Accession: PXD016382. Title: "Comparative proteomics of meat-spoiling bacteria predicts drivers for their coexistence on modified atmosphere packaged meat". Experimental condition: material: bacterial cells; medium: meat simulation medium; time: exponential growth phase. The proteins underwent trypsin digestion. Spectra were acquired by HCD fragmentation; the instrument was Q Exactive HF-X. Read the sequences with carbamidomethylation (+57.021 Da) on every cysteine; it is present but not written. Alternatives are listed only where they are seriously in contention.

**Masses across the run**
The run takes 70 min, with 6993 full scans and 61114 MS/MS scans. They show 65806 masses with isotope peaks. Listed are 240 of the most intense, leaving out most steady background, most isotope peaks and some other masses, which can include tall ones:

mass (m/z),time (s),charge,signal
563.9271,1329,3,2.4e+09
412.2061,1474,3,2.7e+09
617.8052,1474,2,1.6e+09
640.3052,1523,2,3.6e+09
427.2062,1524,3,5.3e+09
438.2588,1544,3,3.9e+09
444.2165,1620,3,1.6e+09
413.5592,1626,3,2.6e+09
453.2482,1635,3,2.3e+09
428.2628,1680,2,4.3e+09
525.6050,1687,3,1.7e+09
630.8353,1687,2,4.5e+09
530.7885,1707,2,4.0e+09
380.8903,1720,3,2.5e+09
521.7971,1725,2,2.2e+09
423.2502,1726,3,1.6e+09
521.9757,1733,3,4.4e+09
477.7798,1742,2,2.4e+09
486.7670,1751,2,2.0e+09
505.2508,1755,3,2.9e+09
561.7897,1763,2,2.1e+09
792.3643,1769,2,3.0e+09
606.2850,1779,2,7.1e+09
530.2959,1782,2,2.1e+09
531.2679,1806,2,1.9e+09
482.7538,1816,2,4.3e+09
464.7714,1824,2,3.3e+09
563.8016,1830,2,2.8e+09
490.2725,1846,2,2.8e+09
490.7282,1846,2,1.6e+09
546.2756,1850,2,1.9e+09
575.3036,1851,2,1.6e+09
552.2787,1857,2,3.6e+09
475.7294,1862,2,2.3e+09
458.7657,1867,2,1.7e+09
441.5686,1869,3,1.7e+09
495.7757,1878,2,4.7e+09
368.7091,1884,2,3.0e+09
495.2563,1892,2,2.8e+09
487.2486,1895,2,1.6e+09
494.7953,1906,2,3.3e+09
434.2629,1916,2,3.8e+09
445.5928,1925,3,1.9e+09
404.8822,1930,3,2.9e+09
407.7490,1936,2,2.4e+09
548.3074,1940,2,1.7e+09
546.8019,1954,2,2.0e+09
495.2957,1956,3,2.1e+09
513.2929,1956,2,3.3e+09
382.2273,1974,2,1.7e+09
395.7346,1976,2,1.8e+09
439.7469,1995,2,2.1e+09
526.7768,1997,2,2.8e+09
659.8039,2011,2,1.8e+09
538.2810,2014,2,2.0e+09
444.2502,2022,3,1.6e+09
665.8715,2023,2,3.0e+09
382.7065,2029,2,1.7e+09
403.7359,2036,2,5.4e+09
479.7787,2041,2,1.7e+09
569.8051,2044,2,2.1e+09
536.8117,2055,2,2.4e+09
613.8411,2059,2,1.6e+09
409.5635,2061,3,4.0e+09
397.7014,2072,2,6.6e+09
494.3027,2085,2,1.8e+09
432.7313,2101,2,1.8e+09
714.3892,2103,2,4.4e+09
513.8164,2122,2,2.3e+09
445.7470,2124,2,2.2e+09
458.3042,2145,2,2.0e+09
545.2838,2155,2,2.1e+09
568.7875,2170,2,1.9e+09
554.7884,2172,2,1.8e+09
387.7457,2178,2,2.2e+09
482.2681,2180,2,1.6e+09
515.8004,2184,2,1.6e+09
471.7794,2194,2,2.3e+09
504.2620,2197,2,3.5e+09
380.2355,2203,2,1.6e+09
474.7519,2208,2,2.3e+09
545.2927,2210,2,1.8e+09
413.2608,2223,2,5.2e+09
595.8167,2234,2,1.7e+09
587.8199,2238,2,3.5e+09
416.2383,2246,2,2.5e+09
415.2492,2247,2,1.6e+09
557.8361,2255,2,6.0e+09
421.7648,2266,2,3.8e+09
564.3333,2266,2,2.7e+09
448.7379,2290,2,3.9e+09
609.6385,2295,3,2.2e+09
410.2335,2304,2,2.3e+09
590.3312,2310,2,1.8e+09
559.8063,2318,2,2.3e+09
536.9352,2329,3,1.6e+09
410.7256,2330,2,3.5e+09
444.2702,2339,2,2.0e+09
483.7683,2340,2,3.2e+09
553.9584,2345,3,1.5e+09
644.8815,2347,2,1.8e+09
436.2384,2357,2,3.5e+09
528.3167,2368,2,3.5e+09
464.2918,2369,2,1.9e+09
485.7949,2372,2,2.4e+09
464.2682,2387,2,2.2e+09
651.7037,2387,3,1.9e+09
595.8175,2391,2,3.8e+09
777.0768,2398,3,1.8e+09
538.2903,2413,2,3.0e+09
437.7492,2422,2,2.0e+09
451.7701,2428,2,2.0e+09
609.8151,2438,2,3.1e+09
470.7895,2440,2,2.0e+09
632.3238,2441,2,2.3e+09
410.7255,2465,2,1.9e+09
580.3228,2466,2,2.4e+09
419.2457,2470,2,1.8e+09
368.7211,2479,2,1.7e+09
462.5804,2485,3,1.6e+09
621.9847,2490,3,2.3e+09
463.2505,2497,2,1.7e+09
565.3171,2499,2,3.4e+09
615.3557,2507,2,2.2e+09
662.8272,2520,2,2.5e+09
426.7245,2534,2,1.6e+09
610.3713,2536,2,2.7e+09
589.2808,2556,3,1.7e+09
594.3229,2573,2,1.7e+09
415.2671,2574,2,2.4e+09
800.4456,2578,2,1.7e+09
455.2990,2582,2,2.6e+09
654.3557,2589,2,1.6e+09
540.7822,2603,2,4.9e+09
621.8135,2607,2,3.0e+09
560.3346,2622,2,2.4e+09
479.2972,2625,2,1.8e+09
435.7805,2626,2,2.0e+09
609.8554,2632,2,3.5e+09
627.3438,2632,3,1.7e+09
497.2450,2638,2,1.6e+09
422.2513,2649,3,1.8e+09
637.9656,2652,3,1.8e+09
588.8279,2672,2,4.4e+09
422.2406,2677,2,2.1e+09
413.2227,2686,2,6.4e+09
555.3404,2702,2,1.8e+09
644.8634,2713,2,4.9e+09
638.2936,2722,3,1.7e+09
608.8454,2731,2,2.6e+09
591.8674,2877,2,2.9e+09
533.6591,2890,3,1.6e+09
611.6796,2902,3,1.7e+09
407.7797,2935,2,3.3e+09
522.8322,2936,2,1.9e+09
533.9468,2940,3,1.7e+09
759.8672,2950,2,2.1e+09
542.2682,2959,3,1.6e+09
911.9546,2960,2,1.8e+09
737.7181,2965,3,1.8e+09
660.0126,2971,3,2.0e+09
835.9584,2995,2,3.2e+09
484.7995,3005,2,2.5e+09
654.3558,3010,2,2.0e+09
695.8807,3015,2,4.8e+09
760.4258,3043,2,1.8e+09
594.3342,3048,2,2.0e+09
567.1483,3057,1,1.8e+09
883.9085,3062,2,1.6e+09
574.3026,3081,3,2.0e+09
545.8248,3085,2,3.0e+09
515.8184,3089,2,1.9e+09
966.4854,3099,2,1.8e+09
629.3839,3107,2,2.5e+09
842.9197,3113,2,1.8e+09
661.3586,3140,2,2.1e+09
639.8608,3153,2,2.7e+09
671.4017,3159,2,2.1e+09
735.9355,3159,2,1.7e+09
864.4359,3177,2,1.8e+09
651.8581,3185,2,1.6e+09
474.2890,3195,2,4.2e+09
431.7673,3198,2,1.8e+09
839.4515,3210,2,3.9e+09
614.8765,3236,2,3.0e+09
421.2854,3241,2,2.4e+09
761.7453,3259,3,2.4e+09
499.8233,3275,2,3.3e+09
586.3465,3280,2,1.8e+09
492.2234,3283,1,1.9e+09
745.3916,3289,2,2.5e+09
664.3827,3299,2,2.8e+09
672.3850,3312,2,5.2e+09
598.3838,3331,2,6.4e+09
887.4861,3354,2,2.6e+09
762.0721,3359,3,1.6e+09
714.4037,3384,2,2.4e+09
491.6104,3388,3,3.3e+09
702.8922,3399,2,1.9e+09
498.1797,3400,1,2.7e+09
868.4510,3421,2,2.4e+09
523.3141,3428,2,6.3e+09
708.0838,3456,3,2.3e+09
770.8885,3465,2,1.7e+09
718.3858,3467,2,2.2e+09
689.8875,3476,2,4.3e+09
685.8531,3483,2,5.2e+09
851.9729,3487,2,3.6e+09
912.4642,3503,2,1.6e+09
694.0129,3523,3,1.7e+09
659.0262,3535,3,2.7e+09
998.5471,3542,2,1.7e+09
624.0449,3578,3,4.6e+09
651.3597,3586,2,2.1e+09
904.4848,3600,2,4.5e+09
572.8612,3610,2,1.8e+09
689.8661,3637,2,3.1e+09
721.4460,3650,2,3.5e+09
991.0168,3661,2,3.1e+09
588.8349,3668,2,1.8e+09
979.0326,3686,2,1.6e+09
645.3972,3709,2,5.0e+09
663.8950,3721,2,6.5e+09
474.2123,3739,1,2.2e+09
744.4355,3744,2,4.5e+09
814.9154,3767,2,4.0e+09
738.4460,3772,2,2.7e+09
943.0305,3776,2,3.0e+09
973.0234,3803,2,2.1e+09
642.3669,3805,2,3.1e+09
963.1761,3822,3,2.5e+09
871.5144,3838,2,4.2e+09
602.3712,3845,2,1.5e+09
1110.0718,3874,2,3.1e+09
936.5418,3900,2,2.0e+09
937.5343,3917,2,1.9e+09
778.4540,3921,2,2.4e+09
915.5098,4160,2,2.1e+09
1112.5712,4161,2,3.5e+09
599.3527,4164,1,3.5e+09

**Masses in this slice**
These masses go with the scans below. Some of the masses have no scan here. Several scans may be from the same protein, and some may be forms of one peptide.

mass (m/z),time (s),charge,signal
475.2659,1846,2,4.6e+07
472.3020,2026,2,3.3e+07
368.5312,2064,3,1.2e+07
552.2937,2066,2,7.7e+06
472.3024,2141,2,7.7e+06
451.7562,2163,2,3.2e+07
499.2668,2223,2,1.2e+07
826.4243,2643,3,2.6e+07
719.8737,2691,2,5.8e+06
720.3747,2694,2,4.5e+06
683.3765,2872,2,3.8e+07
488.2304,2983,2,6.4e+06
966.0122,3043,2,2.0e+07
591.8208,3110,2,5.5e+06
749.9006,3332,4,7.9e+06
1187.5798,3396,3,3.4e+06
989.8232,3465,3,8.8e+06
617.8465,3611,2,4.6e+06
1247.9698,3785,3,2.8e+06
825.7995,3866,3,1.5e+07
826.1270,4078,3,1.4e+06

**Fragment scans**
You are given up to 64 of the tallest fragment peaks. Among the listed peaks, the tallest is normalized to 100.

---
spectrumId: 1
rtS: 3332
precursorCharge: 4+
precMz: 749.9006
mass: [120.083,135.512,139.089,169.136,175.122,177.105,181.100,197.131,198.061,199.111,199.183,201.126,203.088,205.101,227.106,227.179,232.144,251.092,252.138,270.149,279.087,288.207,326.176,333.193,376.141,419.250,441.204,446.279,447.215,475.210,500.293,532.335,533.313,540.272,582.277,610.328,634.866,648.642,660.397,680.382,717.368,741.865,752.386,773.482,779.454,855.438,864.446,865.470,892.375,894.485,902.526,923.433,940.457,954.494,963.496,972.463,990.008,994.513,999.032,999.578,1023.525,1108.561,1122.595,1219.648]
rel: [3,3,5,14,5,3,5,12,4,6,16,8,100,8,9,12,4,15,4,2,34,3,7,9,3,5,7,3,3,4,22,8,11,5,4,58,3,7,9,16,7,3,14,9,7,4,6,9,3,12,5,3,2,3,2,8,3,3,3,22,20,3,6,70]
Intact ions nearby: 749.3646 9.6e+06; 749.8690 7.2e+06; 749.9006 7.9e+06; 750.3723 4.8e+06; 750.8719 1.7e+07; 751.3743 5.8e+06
Explained peaks:
* 175.122 = y1 +R
* 288.207 = y2 +L
* 419.250 = y3 +M
* 532.335 = y4 +L
* 660.397 = y5 +Q
* 773.482 = y6 +L
* 902.526 = y7 +E
* 999.578 = y8 +P
* 500.293 = y8^2
* 634.866 = y11^2 +PTA
* 227.179 = b2 +II
* 864.446 = b16^2
* 963.496 = b18^2 +PT
* 855.438 = b16-H2O^2
* 954.494 = b18-H2O^2
* 990.008 = b19-H2O^2
* 199.183 = a2
First choice: IIVGATHENDKGYDLTPTAPELQLMLR selected as M+1 (good, 85%); else IIVGATHEN[Deamidated]DKGYDLTPTAPELQLMLR (speculative, 5%)
From: FAD-dependent oxidoreductase (CKN69_07200, A0A2R8A375)

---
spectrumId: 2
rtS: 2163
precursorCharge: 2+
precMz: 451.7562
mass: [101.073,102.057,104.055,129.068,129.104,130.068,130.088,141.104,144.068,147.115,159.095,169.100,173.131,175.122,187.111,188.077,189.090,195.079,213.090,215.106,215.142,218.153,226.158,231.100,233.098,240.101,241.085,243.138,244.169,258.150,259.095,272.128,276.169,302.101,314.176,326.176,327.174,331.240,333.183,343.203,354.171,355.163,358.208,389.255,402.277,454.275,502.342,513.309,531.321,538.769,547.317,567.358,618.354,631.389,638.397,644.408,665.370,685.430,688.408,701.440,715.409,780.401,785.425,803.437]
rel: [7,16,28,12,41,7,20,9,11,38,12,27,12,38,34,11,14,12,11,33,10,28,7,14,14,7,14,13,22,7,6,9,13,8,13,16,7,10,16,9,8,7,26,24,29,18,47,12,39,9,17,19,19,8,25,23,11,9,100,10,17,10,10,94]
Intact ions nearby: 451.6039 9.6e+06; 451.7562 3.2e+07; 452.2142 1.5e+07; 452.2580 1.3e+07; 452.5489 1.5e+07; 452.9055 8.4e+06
Explained peaks:
* 175.122 = y1 +R
* 276.169 = y2 +T
* 389.255 = y3 +L
* 502.342 = y4 +L
* 631.389 = y5 +E
* 688.408 = y6 +G
* 803.437 = y7 +D
* 215.106 = b2 +VD
* 272.128 = b3 +G
* 785.425 = y7-H2O
* 187.111 = a2
* 302.101 = int DGE
* 102.057 = imm E
First choice: VDGELLTR (firm, 99%)
From: FAD-dependent oxidoreductase (CKN69_07200, A0A2R8A375)

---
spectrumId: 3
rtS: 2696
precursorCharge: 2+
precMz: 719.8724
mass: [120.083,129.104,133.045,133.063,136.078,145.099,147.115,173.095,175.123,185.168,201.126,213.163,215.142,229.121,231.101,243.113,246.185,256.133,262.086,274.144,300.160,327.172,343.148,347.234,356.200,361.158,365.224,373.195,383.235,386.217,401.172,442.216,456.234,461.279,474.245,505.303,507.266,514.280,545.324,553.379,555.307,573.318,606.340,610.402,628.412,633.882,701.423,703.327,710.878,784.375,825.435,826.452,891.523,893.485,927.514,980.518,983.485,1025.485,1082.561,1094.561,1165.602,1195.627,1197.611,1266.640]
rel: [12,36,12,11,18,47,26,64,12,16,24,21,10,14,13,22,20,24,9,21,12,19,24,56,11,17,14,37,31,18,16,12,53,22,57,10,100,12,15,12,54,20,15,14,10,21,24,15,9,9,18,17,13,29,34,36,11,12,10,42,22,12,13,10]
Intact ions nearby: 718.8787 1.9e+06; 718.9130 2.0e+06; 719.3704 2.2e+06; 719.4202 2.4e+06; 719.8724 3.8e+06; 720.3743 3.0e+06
Explained peaks:
* 147.115 = y1 +K
* 347.234 = y3 +SL
* 461.279 = y4 +N
* 893.485 = y8
* 980.518 = y9 +S
* 1094.561 = y10 +N
* 1165.602 = y11 +A
* 1266.640 = y12 +T
* 173.095 = b2 +TA
* 274.144 = b3 +T
* 129.104 = y1-H2O
* 256.133 = b3-H2O
* 327.172 = b4-H2O
* 145.099 = a2
* 120.083 = imm F
First choice: TATANSGDFINSLK (firm, 99%)
From: Uncharacterized protein (CKN69_01960, A0A2R7ZZM8)

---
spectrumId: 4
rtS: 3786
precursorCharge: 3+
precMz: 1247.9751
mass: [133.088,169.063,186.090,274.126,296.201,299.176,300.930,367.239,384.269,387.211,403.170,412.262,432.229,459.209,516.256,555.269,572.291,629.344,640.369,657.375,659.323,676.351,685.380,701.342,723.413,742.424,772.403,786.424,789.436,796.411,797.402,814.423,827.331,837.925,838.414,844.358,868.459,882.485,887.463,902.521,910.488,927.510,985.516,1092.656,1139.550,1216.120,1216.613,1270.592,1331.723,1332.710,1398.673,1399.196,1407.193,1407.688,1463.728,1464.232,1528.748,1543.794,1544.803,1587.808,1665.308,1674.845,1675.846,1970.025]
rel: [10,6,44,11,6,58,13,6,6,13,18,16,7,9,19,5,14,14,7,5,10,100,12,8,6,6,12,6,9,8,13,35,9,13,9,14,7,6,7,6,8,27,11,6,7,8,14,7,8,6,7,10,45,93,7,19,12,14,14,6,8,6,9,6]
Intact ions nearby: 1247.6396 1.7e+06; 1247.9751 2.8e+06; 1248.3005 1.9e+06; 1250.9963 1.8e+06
Explained peaks:
* 432.229 = y4
* 676.351 = y6 +PF
* 789.436 = y7 +I
* 902.521 = y8 +I
* 1331.723 = y12
* 1543.794 = y14 +PD
* 772.403 = y14^2
* 1674.845 = y15 +M
* 837.925 = y15^2
* 887.463 = y16^2 +V
* 1970.025 = y18 +PV
* 985.516 = y18^2
* 1407.688 = y25^2
* 1464.232 = y26^2 +I
* 1528.748 = y27^2 +E
* 1665.308 = y29^2 +CL
* 186.090 = b2 +GQ
* 299.176 = b3 +L
* 412.262 = b4 +L
* 572.291 = b5 +C
* 685.380 = b6 +L
* 814.423 = b7 +E
* 927.510 = b8 +I
* 659.323 = y6-NH3
* 1398.673 = y25-H2O^2
* 169.063 = b2-NH3
* 555.269 = b5-NH3
* 796.411 = b7-H2O
* 797.402 = b7-NH3
* 910.488 = b8-NH3
* 786.424 = a7
* 274.126 = int LC
* 296.201 = int PVV
* 387.211 = int LLC
* 403.170 = int CLE
* 516.256 = int LCLE
* 1544.803 = y14+i
* 1675.846 = y15+i
First choice: GQLLCLEIPEETSN[Deamidated]WPVVMPDGEKDIIPFNNGK selected as M+1 (good, 85%); else GQLLCLEIPEETSNWPVVMPDGEKDIIPFNNGK selected as M+2 (speculative, 5%)
From: FAD-dependent oxidoreductase (CKN69_07200, A0A2R8A375)

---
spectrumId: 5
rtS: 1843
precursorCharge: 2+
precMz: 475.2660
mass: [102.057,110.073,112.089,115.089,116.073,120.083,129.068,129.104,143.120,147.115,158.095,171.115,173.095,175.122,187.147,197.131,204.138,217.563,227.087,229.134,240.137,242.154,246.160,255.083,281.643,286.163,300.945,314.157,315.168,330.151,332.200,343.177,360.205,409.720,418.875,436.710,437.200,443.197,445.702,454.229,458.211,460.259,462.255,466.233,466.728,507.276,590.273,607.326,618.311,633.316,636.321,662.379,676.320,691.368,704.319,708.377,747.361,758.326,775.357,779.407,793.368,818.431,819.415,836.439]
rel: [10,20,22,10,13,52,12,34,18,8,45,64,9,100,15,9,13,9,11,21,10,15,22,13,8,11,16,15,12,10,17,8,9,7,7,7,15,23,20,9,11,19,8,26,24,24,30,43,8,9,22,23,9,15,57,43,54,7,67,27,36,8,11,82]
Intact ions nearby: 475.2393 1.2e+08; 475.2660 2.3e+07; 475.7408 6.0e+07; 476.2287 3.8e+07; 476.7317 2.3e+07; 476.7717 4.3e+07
Explained peaks:
* 147.115 = y1 +K
* 204.138 = y2 +G
* 332.200 = y3 +Q
* 460.259 = y4 +Q
* 607.326 = y5 +F
* 708.377 = y6 +T
* 836.439 = y8 +GA
* 171.115 = b2 +LG
* 242.154 = b3 +A
* 129.104 = y1-H2O
* 315.168 = y3-NH3
* 818.431 = y8-H2O
* 819.415 = y8-NH3
* 409.720 = y8-H2O^2
* 143.120 = a2
* 120.083 = imm F
First choice: LGATFQQGK (firm, 99%)
From: FAD-dependent oxidoreductase (CKN69_07200, A0A2R8A375)

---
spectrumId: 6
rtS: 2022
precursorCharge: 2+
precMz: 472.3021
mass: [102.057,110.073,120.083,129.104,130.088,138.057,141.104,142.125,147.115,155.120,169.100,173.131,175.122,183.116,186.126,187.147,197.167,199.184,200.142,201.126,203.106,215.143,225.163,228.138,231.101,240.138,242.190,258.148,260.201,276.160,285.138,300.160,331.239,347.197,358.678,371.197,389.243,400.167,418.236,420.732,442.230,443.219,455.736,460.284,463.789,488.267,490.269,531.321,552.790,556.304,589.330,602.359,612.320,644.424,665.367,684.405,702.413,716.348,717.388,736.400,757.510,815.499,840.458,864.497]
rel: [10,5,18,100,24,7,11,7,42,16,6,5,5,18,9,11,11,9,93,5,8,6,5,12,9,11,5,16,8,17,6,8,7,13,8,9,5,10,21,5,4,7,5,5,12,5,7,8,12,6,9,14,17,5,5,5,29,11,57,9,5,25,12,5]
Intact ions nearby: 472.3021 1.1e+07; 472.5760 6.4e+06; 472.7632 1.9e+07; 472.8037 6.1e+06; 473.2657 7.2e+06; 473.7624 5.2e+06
Explained peaks:
* 147.115 = y1 +K
* 260.201 = y2 +L
* 331.239 = y3 +A
* 460.284 = y4 +E
* 589.330 = y5 +E
* 702.413 = y6 +I
* 815.499 = y7 +L
* 242.190 = b2 +KL
* 684.405 = b6
* 129.104 = y1-H2O
* 130.088 = y1-NH3
* 225.163 = b2-NH3
* 463.789 = parent-NH3^2
* 102.057 = imm E
First choice: KLIEEALK (good, 95%)
From: FAD-dependent oxidoreductase (CKN69_07200, A0A2R8A375)
Apparently also in the isolation window: NIDAIAAEK, 2+, precursor 472.76. Ions: b2 228.138, y2 276.160, y3 347.197, y4 418.236, y5 531.321, y6 602.359, y7 717.388

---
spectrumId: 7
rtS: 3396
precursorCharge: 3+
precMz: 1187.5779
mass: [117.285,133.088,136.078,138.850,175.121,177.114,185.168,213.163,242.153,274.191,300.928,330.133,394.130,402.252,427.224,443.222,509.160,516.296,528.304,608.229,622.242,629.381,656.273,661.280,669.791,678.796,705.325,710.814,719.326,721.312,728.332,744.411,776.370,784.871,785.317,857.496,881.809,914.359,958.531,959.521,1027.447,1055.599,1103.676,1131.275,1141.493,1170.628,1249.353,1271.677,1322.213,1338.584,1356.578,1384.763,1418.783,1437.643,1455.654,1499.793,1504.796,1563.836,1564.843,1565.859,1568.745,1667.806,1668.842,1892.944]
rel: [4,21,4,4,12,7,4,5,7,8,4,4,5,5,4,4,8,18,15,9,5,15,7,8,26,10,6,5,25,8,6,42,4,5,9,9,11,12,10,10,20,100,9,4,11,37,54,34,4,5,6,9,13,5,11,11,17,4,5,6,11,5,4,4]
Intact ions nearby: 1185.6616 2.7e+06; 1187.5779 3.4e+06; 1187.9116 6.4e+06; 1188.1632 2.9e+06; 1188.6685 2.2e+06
Explained peaks: no ion series assigned
First choice: unidentified

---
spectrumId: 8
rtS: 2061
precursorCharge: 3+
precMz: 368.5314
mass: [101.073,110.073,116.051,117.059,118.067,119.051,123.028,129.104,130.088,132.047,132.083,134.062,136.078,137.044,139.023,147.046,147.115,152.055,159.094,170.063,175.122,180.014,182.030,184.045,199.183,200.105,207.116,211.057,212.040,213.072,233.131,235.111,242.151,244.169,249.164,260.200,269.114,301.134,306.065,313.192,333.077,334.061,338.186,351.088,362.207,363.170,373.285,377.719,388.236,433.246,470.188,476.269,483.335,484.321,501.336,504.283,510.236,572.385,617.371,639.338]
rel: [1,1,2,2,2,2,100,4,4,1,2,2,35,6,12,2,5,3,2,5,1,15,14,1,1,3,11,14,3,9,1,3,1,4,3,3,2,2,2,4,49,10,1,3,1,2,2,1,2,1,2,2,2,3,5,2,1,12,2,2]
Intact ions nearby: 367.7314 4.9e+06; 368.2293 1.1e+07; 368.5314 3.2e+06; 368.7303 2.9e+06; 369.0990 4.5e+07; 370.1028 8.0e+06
Explained peaks:
* 147.115 = y1 +K
* 362.207 = y4 +SGA
* 433.246 = y5 +A
* 504.283 = y6 +A
* 617.371 = y7 +L
* 377.719 = y8^2 +H
* 129.104 = y1-H2O
* 130.088 = y1-NH3
* 110.073 = imm H
* 136.078 = imm Y
* 159.094 = imm W
First choice: WYHLAASGAK (good, 90%)
From: FAD-dependent oxidoreductase (CKN69_07200, A0A2R8A375)

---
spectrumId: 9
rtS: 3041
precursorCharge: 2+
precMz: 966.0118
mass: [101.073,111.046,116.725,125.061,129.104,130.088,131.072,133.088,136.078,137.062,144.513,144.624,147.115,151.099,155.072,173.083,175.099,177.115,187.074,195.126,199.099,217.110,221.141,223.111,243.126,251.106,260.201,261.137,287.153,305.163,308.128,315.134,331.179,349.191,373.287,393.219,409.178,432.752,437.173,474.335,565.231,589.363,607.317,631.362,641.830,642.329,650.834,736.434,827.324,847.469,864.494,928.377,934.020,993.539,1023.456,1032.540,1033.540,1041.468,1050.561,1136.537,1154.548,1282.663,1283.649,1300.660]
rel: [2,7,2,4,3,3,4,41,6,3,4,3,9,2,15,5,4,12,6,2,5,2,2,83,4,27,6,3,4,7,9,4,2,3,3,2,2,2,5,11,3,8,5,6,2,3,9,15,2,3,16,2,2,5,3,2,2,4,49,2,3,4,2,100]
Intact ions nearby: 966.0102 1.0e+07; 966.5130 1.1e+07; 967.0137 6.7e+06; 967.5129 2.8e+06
Explained peaks: no ion series assigned
First choice: none found

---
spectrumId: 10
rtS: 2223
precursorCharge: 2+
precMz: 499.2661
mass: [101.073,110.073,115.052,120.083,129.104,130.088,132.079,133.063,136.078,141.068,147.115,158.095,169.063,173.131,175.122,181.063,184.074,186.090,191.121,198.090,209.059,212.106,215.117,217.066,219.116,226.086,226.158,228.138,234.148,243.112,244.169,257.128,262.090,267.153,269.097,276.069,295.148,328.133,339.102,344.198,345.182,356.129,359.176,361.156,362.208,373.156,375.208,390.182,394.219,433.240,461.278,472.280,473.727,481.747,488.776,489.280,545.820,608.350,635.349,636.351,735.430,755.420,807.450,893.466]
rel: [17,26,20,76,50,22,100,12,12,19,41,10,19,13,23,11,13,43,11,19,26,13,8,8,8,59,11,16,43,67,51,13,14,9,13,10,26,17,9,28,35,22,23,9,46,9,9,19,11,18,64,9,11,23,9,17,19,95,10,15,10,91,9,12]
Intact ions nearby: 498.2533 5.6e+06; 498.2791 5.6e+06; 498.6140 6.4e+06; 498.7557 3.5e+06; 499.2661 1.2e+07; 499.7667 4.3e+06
Explained peaks:
* 147.115 = y1 +K
* 234.148 = y2 +S
* 362.208 = y3 +Q
* 461.278 = y4 +V
* 608.350 = y5 +F
* 755.420 = y6 +F
* 243.112 = b2 +NQ
* 390.182 = b3 +F
* 129.104 = y1-H2O
* 130.088 = y1-NH3
* 344.198 = y3-H2O
* 345.182 = y3-NH3
* 433.240 = y7-H2O^2
* 226.086 = b2-NH3
* 373.156 = b3-NH3
* 215.117 = a2
* 228.138 = int VQ
* 267.153 = int FF-CO
* 295.148 = int FF
* 375.208 = int FVQ
* 394.219 = int FFV
* 101.073 = imm Q
* 120.083 = imm F
First choice: NQFFVQSK (firm, 99%)
From: FAD-dependent oxidoreductase (CKN69_07200, A0A2R8A375)

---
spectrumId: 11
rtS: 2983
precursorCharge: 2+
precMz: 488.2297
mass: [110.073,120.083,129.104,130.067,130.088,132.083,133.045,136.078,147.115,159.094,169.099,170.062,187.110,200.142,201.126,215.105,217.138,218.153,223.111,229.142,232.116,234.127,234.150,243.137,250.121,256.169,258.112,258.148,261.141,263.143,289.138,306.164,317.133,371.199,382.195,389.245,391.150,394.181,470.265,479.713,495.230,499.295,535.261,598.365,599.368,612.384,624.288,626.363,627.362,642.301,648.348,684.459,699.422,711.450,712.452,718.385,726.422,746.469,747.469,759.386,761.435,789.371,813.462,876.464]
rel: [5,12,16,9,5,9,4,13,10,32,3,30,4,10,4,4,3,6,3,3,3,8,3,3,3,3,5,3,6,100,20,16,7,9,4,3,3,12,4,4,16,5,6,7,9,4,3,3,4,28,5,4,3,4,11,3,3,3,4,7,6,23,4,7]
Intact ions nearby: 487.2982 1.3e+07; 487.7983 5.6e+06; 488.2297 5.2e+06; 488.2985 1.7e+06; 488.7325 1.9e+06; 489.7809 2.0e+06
Explained peaks:
* 147.115 = y1 +K
* 234.150 = y2 +S
* 394.181 = y3 +C
* 495.230 = y4 +T
* 642.301 = y5 +F
* 789.371 = y6 +F
* 129.104 = y1-H2O
* 130.088 = y1-NH3
* 624.288 = y5-H2O
* 306.164 = a2
* 479.713 = parent-NH3^2
* 120.083 = imm F
* 133.045 = imm C(cam)
* 159.094 = imm W
First choice: WFFTCSK (firm, 99%)
From: SAM-dependent methyltransferase (CKN69_12205, A0A5F0MD43)
Apparently also in the isolation window: VDLLCLDK, 2+, precursor 488.27. Ions: b2 215.105, y4 535.261, y5 648.348, y6 761.435, y7 876.464

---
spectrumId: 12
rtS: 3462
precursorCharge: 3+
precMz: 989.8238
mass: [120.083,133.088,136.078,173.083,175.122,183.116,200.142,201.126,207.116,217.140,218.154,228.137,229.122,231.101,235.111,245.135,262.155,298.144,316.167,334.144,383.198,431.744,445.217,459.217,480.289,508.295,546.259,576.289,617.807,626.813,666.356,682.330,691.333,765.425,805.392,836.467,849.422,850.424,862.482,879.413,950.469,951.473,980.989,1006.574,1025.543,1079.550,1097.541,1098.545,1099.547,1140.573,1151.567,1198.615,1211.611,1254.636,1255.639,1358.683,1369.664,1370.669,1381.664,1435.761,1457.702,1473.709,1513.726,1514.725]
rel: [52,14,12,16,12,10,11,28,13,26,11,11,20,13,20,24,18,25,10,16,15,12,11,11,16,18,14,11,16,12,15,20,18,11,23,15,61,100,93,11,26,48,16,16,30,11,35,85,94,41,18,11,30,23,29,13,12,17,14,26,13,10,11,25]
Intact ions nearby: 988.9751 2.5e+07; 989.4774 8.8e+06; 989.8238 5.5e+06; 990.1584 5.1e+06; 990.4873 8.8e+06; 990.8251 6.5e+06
Explained peaks:
* 218.154 = y2 +AK
* 480.289 = y4 +YV
* 666.356 = y6 +AD
* 765.425 = y7 +V
* 862.482 = y8 +P
* 431.744 = y8^2
* 1025.543 = y9 +Y
* 1140.573 = y10 +D
* 1211.611 = y11 +A
* 1358.683 = y12 +F
* 1473.709 = y13 +D
* 245.135 = b2 +ML
* 1151.567 = b10
* 576.289 = b10^2
* 626.813 = b11^2 +T
* 1381.664 = b12 +E
* 691.333 = b12^2
* 805.392 = b14^2 +LD
* 200.142 = y2-H2O
* 201.126 = y2-NH3
* 849.422 = y15-H2O^2
* 617.807 = b11-H2O^2
* 682.330 = b12-H2O^2
* 217.140 = a2
* 229.122 = int LD
* 231.101 = int ET
* 334.144 = int DFA
* 383.198 = int PVAD
* 459.217 = int TELD
* 120.083 = imm F
* 136.078 = imm Y
First choice: MLAQAIHQEETELDFADYPVADYVAK (firm, 99%)
From: FAD-dependent oxidoreductase (CKN69_07200, A0A2R8A375)

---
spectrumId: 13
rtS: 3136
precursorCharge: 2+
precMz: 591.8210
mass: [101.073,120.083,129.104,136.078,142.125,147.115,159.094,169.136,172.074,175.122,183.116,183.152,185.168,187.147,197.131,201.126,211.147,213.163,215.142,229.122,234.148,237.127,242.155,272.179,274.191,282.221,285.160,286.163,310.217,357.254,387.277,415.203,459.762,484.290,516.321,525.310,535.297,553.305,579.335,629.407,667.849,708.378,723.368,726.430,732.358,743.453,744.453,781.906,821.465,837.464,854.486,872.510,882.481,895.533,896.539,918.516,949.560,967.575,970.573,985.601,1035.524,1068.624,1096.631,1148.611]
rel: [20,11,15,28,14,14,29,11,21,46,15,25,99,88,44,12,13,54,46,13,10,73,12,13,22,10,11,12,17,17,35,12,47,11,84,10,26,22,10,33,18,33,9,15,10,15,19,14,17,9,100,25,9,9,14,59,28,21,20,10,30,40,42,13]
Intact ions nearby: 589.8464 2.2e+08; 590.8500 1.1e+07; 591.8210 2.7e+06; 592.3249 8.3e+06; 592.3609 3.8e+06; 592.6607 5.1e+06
Explained peaks:
* 175.122 = y1 +R
* 579.335 = y4 +QYL
* 708.378 = y5 +E
* 821.465 = y6 +L
* 918.516 = y7 +P
* 459.762 = y7^2
* 237.127 = a2
* 101.073 = imm Q
* 136.078 = imm Y
First choice: TYPLEQYLR (firm, 99%)
From: SAM-dependent methyltransferase (CKN69_12205, A0A5F0MD43)
Apparently also in the isolation window: VLVEWINEEKGPFSK, 3+, precursor 592.33. Ions: y1 147.115, b2 213.163, y2 234.148, y5 535.297, b7 854.486, y9 1035.524, y10 1148.611

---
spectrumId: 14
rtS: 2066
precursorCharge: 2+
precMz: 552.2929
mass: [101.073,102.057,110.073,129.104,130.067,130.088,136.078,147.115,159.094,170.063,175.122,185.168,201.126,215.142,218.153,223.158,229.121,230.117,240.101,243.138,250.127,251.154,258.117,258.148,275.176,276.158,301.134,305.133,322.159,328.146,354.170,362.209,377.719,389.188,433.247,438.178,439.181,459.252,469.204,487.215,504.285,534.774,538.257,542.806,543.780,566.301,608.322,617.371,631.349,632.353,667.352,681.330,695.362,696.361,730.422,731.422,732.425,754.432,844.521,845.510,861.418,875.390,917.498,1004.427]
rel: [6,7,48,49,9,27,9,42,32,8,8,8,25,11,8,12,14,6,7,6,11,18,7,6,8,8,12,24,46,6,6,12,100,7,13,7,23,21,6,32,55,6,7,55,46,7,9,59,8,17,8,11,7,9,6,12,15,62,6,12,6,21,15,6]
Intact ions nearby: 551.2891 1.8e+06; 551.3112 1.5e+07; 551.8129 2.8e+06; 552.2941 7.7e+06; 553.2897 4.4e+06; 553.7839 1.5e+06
The same neutral mass as scan 8, in a different charge state and at about the same time. The peaks in common include scan 8's y1, y4, y5, y6, y7 and y8^2.
Explained peaks:
* 147.115 = y1 +K
* 218.153 = y2 +A
* 275.176 = y3 +G
* 362.209 = y4 +S
* 433.247 = y5 +A
* 504.285 = y6 +A
* 617.371 = y7 +L
* 754.432 = y8 +H
* 377.719 = y8^2
* 917.498 = y9 +Y
* 459.252 = y9^2
* 487.215 = b3 +WYH
* 129.104 = y1-H2O
* 130.088 = y1-NH3
* 201.126 = y2-NH3
* 258.148 = y3-NH3
* 469.204 = b3-H2O
* 322.159 = a2
* 543.780 = parent-NH3^2
* 223.158 = int HL-CO
* 230.117 = int AAS
* 251.154 = int HL
* 301.134 = int YH
* 110.073 = imm H
* 136.078 = imm Y
* 159.094 = imm W
First choice: WYHLAASGAK (firm, 99%)
From: FAD-dependent oxidoreductase (CKN69_07200, A0A2R8A375)

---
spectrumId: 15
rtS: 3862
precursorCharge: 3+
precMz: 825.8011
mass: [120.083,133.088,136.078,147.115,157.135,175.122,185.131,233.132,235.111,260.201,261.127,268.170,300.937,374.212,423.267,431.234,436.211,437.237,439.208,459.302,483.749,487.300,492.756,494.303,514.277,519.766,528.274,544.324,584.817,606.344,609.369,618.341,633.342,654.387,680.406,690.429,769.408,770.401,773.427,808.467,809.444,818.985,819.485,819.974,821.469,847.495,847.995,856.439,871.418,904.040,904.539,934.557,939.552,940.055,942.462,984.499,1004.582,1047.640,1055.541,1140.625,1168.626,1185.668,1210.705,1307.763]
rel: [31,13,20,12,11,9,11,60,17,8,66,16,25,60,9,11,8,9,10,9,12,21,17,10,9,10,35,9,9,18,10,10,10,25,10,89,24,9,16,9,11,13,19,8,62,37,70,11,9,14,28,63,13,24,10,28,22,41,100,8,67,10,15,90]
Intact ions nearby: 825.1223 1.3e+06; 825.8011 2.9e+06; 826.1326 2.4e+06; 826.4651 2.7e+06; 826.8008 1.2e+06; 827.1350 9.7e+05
Explained peaks:
* 147.115 = y1 +K
* 260.201 = y2 +L
* 423.267 = y3 +Y
* 494.303 = y4 +A
* 690.429 = y6 +PV
* 821.469 = y7 +M
* 934.557 = y8 +I
* 1047.640 = y9 +L
* 1210.705 = y10 +Y
* 1307.763 = y11 +P
* 654.387 = y11^2
* 185.131 = b2 +AI
* 606.344 = b6
* 769.408 = b7 +Y
* 856.439 = b8 +S
* 984.499 = b9 +Q
* 492.756 = b9^2
* 1055.541 = b10 +A
* 528.274 = b10^2
* 1168.626 = b11 +L
* 584.817 = b11^2
* 633.342 = b12^2 +P
* 483.749 = b9-H2O^2
* 519.766 = b10-NH3^2
* 157.135 = a2
* 1140.625 = a11
* 233.132 = int PY-CO
* 235.111 = int AY
* 261.127 = int PY
* 268.170 = int PVA
* 374.212 = int LPY
* 431.234 = int PVAY
* 487.300 = int LPYL
* 544.324 = int PVAYL
* 618.341 = int PYLIM
* 136.078 = imm Y
First choice: AINGHLYSQALPYLIMPVAYLK (firm, 99%)
From: Uncharacterized protein (CKN69_01960, A0A2R7ZZM8)

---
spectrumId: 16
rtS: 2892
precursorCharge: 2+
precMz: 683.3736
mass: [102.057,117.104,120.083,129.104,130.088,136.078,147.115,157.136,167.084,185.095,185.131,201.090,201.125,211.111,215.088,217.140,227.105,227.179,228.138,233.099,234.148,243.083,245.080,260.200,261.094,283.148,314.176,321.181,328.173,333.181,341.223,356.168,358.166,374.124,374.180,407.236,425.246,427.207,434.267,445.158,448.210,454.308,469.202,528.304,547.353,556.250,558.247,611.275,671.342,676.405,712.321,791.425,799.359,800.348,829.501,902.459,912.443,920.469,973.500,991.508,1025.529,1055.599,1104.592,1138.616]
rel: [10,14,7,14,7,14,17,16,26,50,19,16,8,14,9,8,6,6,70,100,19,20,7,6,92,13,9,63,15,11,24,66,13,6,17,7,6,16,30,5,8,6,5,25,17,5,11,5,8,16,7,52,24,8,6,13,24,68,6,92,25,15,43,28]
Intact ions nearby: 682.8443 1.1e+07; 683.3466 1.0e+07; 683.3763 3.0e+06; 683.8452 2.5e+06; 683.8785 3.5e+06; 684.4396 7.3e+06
Explained peaks:
* 829.501 = y7
* 1055.599 = y9 +PE
* 528.304 = y9^2
* 991.508 = b8
* 283.148 = a2
* 120.083 = imm F
* 136.078 = imm Y
First choice: YFPEQQVVSLR (tentative, 45%)
From: MerR family transcriptional regulator (MX635_09650, A0AAW8RAG5), if the peptide is right

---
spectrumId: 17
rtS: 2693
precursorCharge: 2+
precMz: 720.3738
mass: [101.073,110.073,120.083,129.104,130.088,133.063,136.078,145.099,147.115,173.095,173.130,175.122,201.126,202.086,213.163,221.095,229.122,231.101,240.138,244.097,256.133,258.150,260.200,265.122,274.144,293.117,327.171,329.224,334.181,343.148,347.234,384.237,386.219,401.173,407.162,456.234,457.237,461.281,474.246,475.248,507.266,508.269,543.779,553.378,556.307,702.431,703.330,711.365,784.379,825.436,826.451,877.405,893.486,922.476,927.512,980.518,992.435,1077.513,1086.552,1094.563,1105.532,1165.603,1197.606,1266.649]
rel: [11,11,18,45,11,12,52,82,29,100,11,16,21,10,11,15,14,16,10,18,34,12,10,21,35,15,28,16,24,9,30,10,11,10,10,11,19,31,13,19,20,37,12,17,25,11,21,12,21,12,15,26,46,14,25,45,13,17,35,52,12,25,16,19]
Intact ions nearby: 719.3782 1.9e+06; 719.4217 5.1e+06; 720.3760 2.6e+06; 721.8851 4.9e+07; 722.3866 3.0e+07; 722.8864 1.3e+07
Explained peaks:
* 147.115 = y1 +K
* 260.200 = y2 +L
* 347.234 = y3 +S
* 461.281 = y4 +N
* 893.486 = y8
* 980.518 = y9 +S
* 1094.563 = y10 +N
* 1165.603 = y11 +A
* 1266.649 = y12 +T
* 173.095 = b2 +TA
* 274.144 = b3 +T
* 129.104 = y1-H2O
* 130.088 = y1-NH3
* 329.224 = y3-H2O
* 256.133 = b3-H2O
* 327.171 = b4-H2O
* 145.099 = a2
* 711.365 = parent-NH3^2
* 173.130 = int SL-CO
* 201.126 = int SL
* 202.086 = int NS
* 407.162 = int SGDF
* 120.083 = imm F
First choice: TATANSGDFINSLK selected as M+1 (firm, 99%)
From: Uncharacterized protein (CKN69_01960, A0A2R7ZZM8)

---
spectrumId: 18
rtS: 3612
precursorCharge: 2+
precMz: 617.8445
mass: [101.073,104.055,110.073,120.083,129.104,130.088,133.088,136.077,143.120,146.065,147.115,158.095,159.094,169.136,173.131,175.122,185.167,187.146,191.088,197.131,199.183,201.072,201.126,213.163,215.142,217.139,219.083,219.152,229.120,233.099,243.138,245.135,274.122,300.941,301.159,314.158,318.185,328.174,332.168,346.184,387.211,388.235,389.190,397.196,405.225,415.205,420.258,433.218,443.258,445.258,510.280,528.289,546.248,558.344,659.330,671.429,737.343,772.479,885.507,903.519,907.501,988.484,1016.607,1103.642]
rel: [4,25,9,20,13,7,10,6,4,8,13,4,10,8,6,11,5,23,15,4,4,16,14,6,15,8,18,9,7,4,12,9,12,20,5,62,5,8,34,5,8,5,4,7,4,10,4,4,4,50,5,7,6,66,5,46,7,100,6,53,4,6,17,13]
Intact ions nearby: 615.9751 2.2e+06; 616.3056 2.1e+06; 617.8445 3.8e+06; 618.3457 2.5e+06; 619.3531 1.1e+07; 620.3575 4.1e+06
Explained peaks:
* 175.122 = y1 +R
* 388.235 = y3 +NV
* 445.258 = y4 +G
* 558.344 = y5 +I
* 671.429 = y6 +I
* 772.479 = y7 +T
* 903.519 = y8 +M
* 1016.607 = y9 +L
* 1103.642 = y10 +S
* 219.083 = b2 +MS
* 332.168 = b3 +L
* 158.095 = y1-NH3
* 885.507 = y8-H2O
* 443.258 = y8-H2O^2
* 201.072 = b2-H2O
* 314.158 = b3-H2O
* 546.248 = b5-H2O
* 659.330 = b6-H2O
* 191.088 = a2
* 173.131 = int SL-CO
* 187.146 = int TI-CO
* 197.131 = int TI-H2O
* 201.126 = int SL
* 215.142 = int TI
* 217.139 = int LM-CO
* 233.099 = int MT
* 245.135 = int LM
* 328.174 = int LMT-H2O
* 346.184 = int LMT
* 433.218 = int SLMT
* 104.055 = imm M
First choice: MSLMTIIGNVR (firm, 99%)
From: Uncharacterized protein (CKN69_01960, A0A2R7ZZM8)

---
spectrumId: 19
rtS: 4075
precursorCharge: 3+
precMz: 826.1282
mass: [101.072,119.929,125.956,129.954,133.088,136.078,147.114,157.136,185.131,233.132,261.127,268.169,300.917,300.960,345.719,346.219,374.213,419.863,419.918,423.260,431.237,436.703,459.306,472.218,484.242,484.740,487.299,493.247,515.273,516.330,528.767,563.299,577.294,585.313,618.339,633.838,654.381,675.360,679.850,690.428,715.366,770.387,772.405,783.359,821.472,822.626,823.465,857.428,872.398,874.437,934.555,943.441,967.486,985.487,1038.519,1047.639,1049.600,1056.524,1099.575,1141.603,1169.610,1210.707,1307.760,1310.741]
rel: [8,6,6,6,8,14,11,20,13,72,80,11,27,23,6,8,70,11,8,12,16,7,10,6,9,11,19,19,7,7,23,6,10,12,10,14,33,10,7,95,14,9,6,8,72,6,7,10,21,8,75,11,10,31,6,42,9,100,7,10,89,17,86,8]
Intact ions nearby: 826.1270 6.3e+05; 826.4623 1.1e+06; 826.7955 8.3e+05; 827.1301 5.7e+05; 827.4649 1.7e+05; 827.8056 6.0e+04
Compared with scan 15, this peptide measures about 0.98 Da heavier. The peaks in common include scan 15's y3, y6, y7, y8, y9, y10, y11 and y11^2. Shifted by that mass, divided by the ion's charge: that scan's b7 to 770.387, b8 to 857.428, b9 to 985.487, b9^2 to 493.247, b10 to 1056.524.
Explained peaks:
* 147.114 = y1 +K
* 423.260 = y3 +YL
* 690.428 = y6 +PVA
* 345.719 = y6^2
* 821.472 = y7 +M
* 934.555 = y8 +I
* 1047.639 = y9 +L
* 1210.707 = y10 +Y
* 1307.760 = y11 +P
* 654.381 = y11^2
* 185.131 = b2 +AI
* 770.387 = b7
* 857.428 = b8 +S
* 985.487 = b9 +Q
* 493.247 = b9^2
* 1056.524 = b10 +A
* 528.767 = b10^2
* 1169.610 = b11 +L
* 585.313 = b11^2
* 633.838 = b12^2 +P
* 715.366 = b13^2 +Y
* 967.486 = b9-H2O
* 484.242 = b9-H2O^2
* 1038.519 = b10-H2O
* 157.136 = a2
* 233.132 = int PY-CO
* 261.127 = int PY
* 268.169 = int PVA
* 374.213 = int LPY
* 431.237 = int PVAY
* 487.299 = int LPYL
* 618.339 = int PYLIM
* 101.072 = imm Q
* 136.078 = imm Y
* 484.740 = b9-H2O^2+i
First choice: AIN[Deamidated]GHLYSQALPYLIMPVAYLK (good, 90%)
From: Uncharacterized protein (CKN69_01960, A0A2R7ZZM8)

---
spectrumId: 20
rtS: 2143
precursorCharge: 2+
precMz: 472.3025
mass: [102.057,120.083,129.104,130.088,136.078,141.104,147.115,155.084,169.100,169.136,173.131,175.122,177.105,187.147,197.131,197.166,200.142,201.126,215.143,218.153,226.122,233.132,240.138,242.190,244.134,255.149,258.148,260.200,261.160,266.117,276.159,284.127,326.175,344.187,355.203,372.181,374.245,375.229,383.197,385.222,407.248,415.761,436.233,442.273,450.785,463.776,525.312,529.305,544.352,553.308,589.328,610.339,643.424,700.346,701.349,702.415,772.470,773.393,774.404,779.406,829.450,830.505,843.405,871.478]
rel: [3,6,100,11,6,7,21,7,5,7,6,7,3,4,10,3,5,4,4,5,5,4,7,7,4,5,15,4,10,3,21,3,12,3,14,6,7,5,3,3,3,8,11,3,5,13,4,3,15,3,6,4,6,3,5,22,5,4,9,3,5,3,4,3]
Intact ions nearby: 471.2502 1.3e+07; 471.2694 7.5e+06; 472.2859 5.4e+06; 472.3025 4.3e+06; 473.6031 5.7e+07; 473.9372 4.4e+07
Explained peaks:
* 147.115 = y1 +K
* 218.153 = y2 +A
* 589.328 = y5 +EEI
* 702.415 = y6 +I
* 830.505 = y7 +K
* 415.761 = y7^2
* 242.190 = b2 +LK
* 129.104 = y1-H2O
* 130.088 = y1-NH3
* 200.142 = y2-H2O
* 201.126 = y2-NH3
* 442.273 = y4-H2O
* 407.248 = y7-NH3^2
* 102.057 = imm E
First choice: LKIEEIAK (fair, 80%); else KLIEEIAK (speculative, 5%)

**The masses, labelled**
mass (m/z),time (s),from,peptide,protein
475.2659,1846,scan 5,LGATFQQGK,FAD-dependent oxidoreductase (A0A2R8A375)
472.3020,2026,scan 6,KLIEEALK,FAD-dependent oxidoreductase (A0A2R8A375)
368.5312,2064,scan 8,WYHLAASGAK,FAD-dependent oxidoreductase (A0A2R8A375)
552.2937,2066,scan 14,WYHLAASGAK,FAD-dependent oxidoreductase (A0A2R8A375)
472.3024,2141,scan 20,LKIEEIAK (uncertain),-
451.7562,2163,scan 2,VDGELLTR,FAD-dependent oxidoreductase (A0A2R8A375)
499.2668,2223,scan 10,NQFFVQSK,FAD-dependent oxidoreductase (A0A2R8A375)
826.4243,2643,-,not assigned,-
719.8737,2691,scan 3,TATANSGDFINSLK,Uncharacterized protein (A0A2R7ZZM8)
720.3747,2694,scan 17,TATANSGDFINSLK selected as M+1,Uncharacterized protein (A0A2R7ZZM8)
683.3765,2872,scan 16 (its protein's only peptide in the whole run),YFPEQQVVSLR (only a guess),"MerR family transcriptional regulator (A0AAW8RAG5), if the peptide is right (rests on one peptide)"
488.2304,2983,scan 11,WFFTCSK,SAM-dependent methyltransferase (A0A5F0MD43)
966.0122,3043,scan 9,not assigned,-
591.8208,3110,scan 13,TYPLEQYLR,SAM-dependent methyltransferase (A0A5F0MD43)
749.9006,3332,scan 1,IIVGATHENDKGYDLTPTAPELQLMLR selected as M+1,FAD-dependent oxidoreductase (A0A2R8A375)
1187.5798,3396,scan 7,not assigned,-
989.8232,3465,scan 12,MLAQAIHQEETELDFADYPVADYVAK,FAD-dependent oxidoreductase (A0A2R8A375)
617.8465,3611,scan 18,MSLMTIIGNVR,Uncharacterized protein (A0A2R7ZZM8)
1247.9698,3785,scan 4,GQLLCLEIPEETSN[Deamidated]WPVVMPDGEKDIIPFNNGK selected as M+1,FAD-dependent oxidoreductase (A0A2R8A375)
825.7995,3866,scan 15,AINGHLYSQALPYLIMPVAYLK,Uncharacterized protein (A0A2R7ZZM8)
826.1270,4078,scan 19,AIN[Deamidated]GHLYSQALPYLIMPVAYLK,Uncharacterized protein (A0A2R7ZZM8)

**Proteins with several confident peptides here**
- Scans 1, 2, 4, 5, 6, 8, 10, 12 and 14: 8 peptides of FAD-dependent oxidoreductase (CKN69_07200, A0A2R8A375). These scans cover residues 66-75, 159-183, 192-199, 230-289 and 350-375 of its 378 residues.
- Scans 3, 15, 17, 18 and 19: 3 peptides of Uncharacterized protein (CKN69_01960, A0A2R7ZZM8). These scans cover residues 274-284, 291-304 and 363-384 of its 480 residues.
- Scans 11 and 13: 2 peptides of SAM-dependent methyltransferase (CKN69_12205, A0A5F0MD43). These scans cover residues 202-210 and 238-244 of its 245 residues.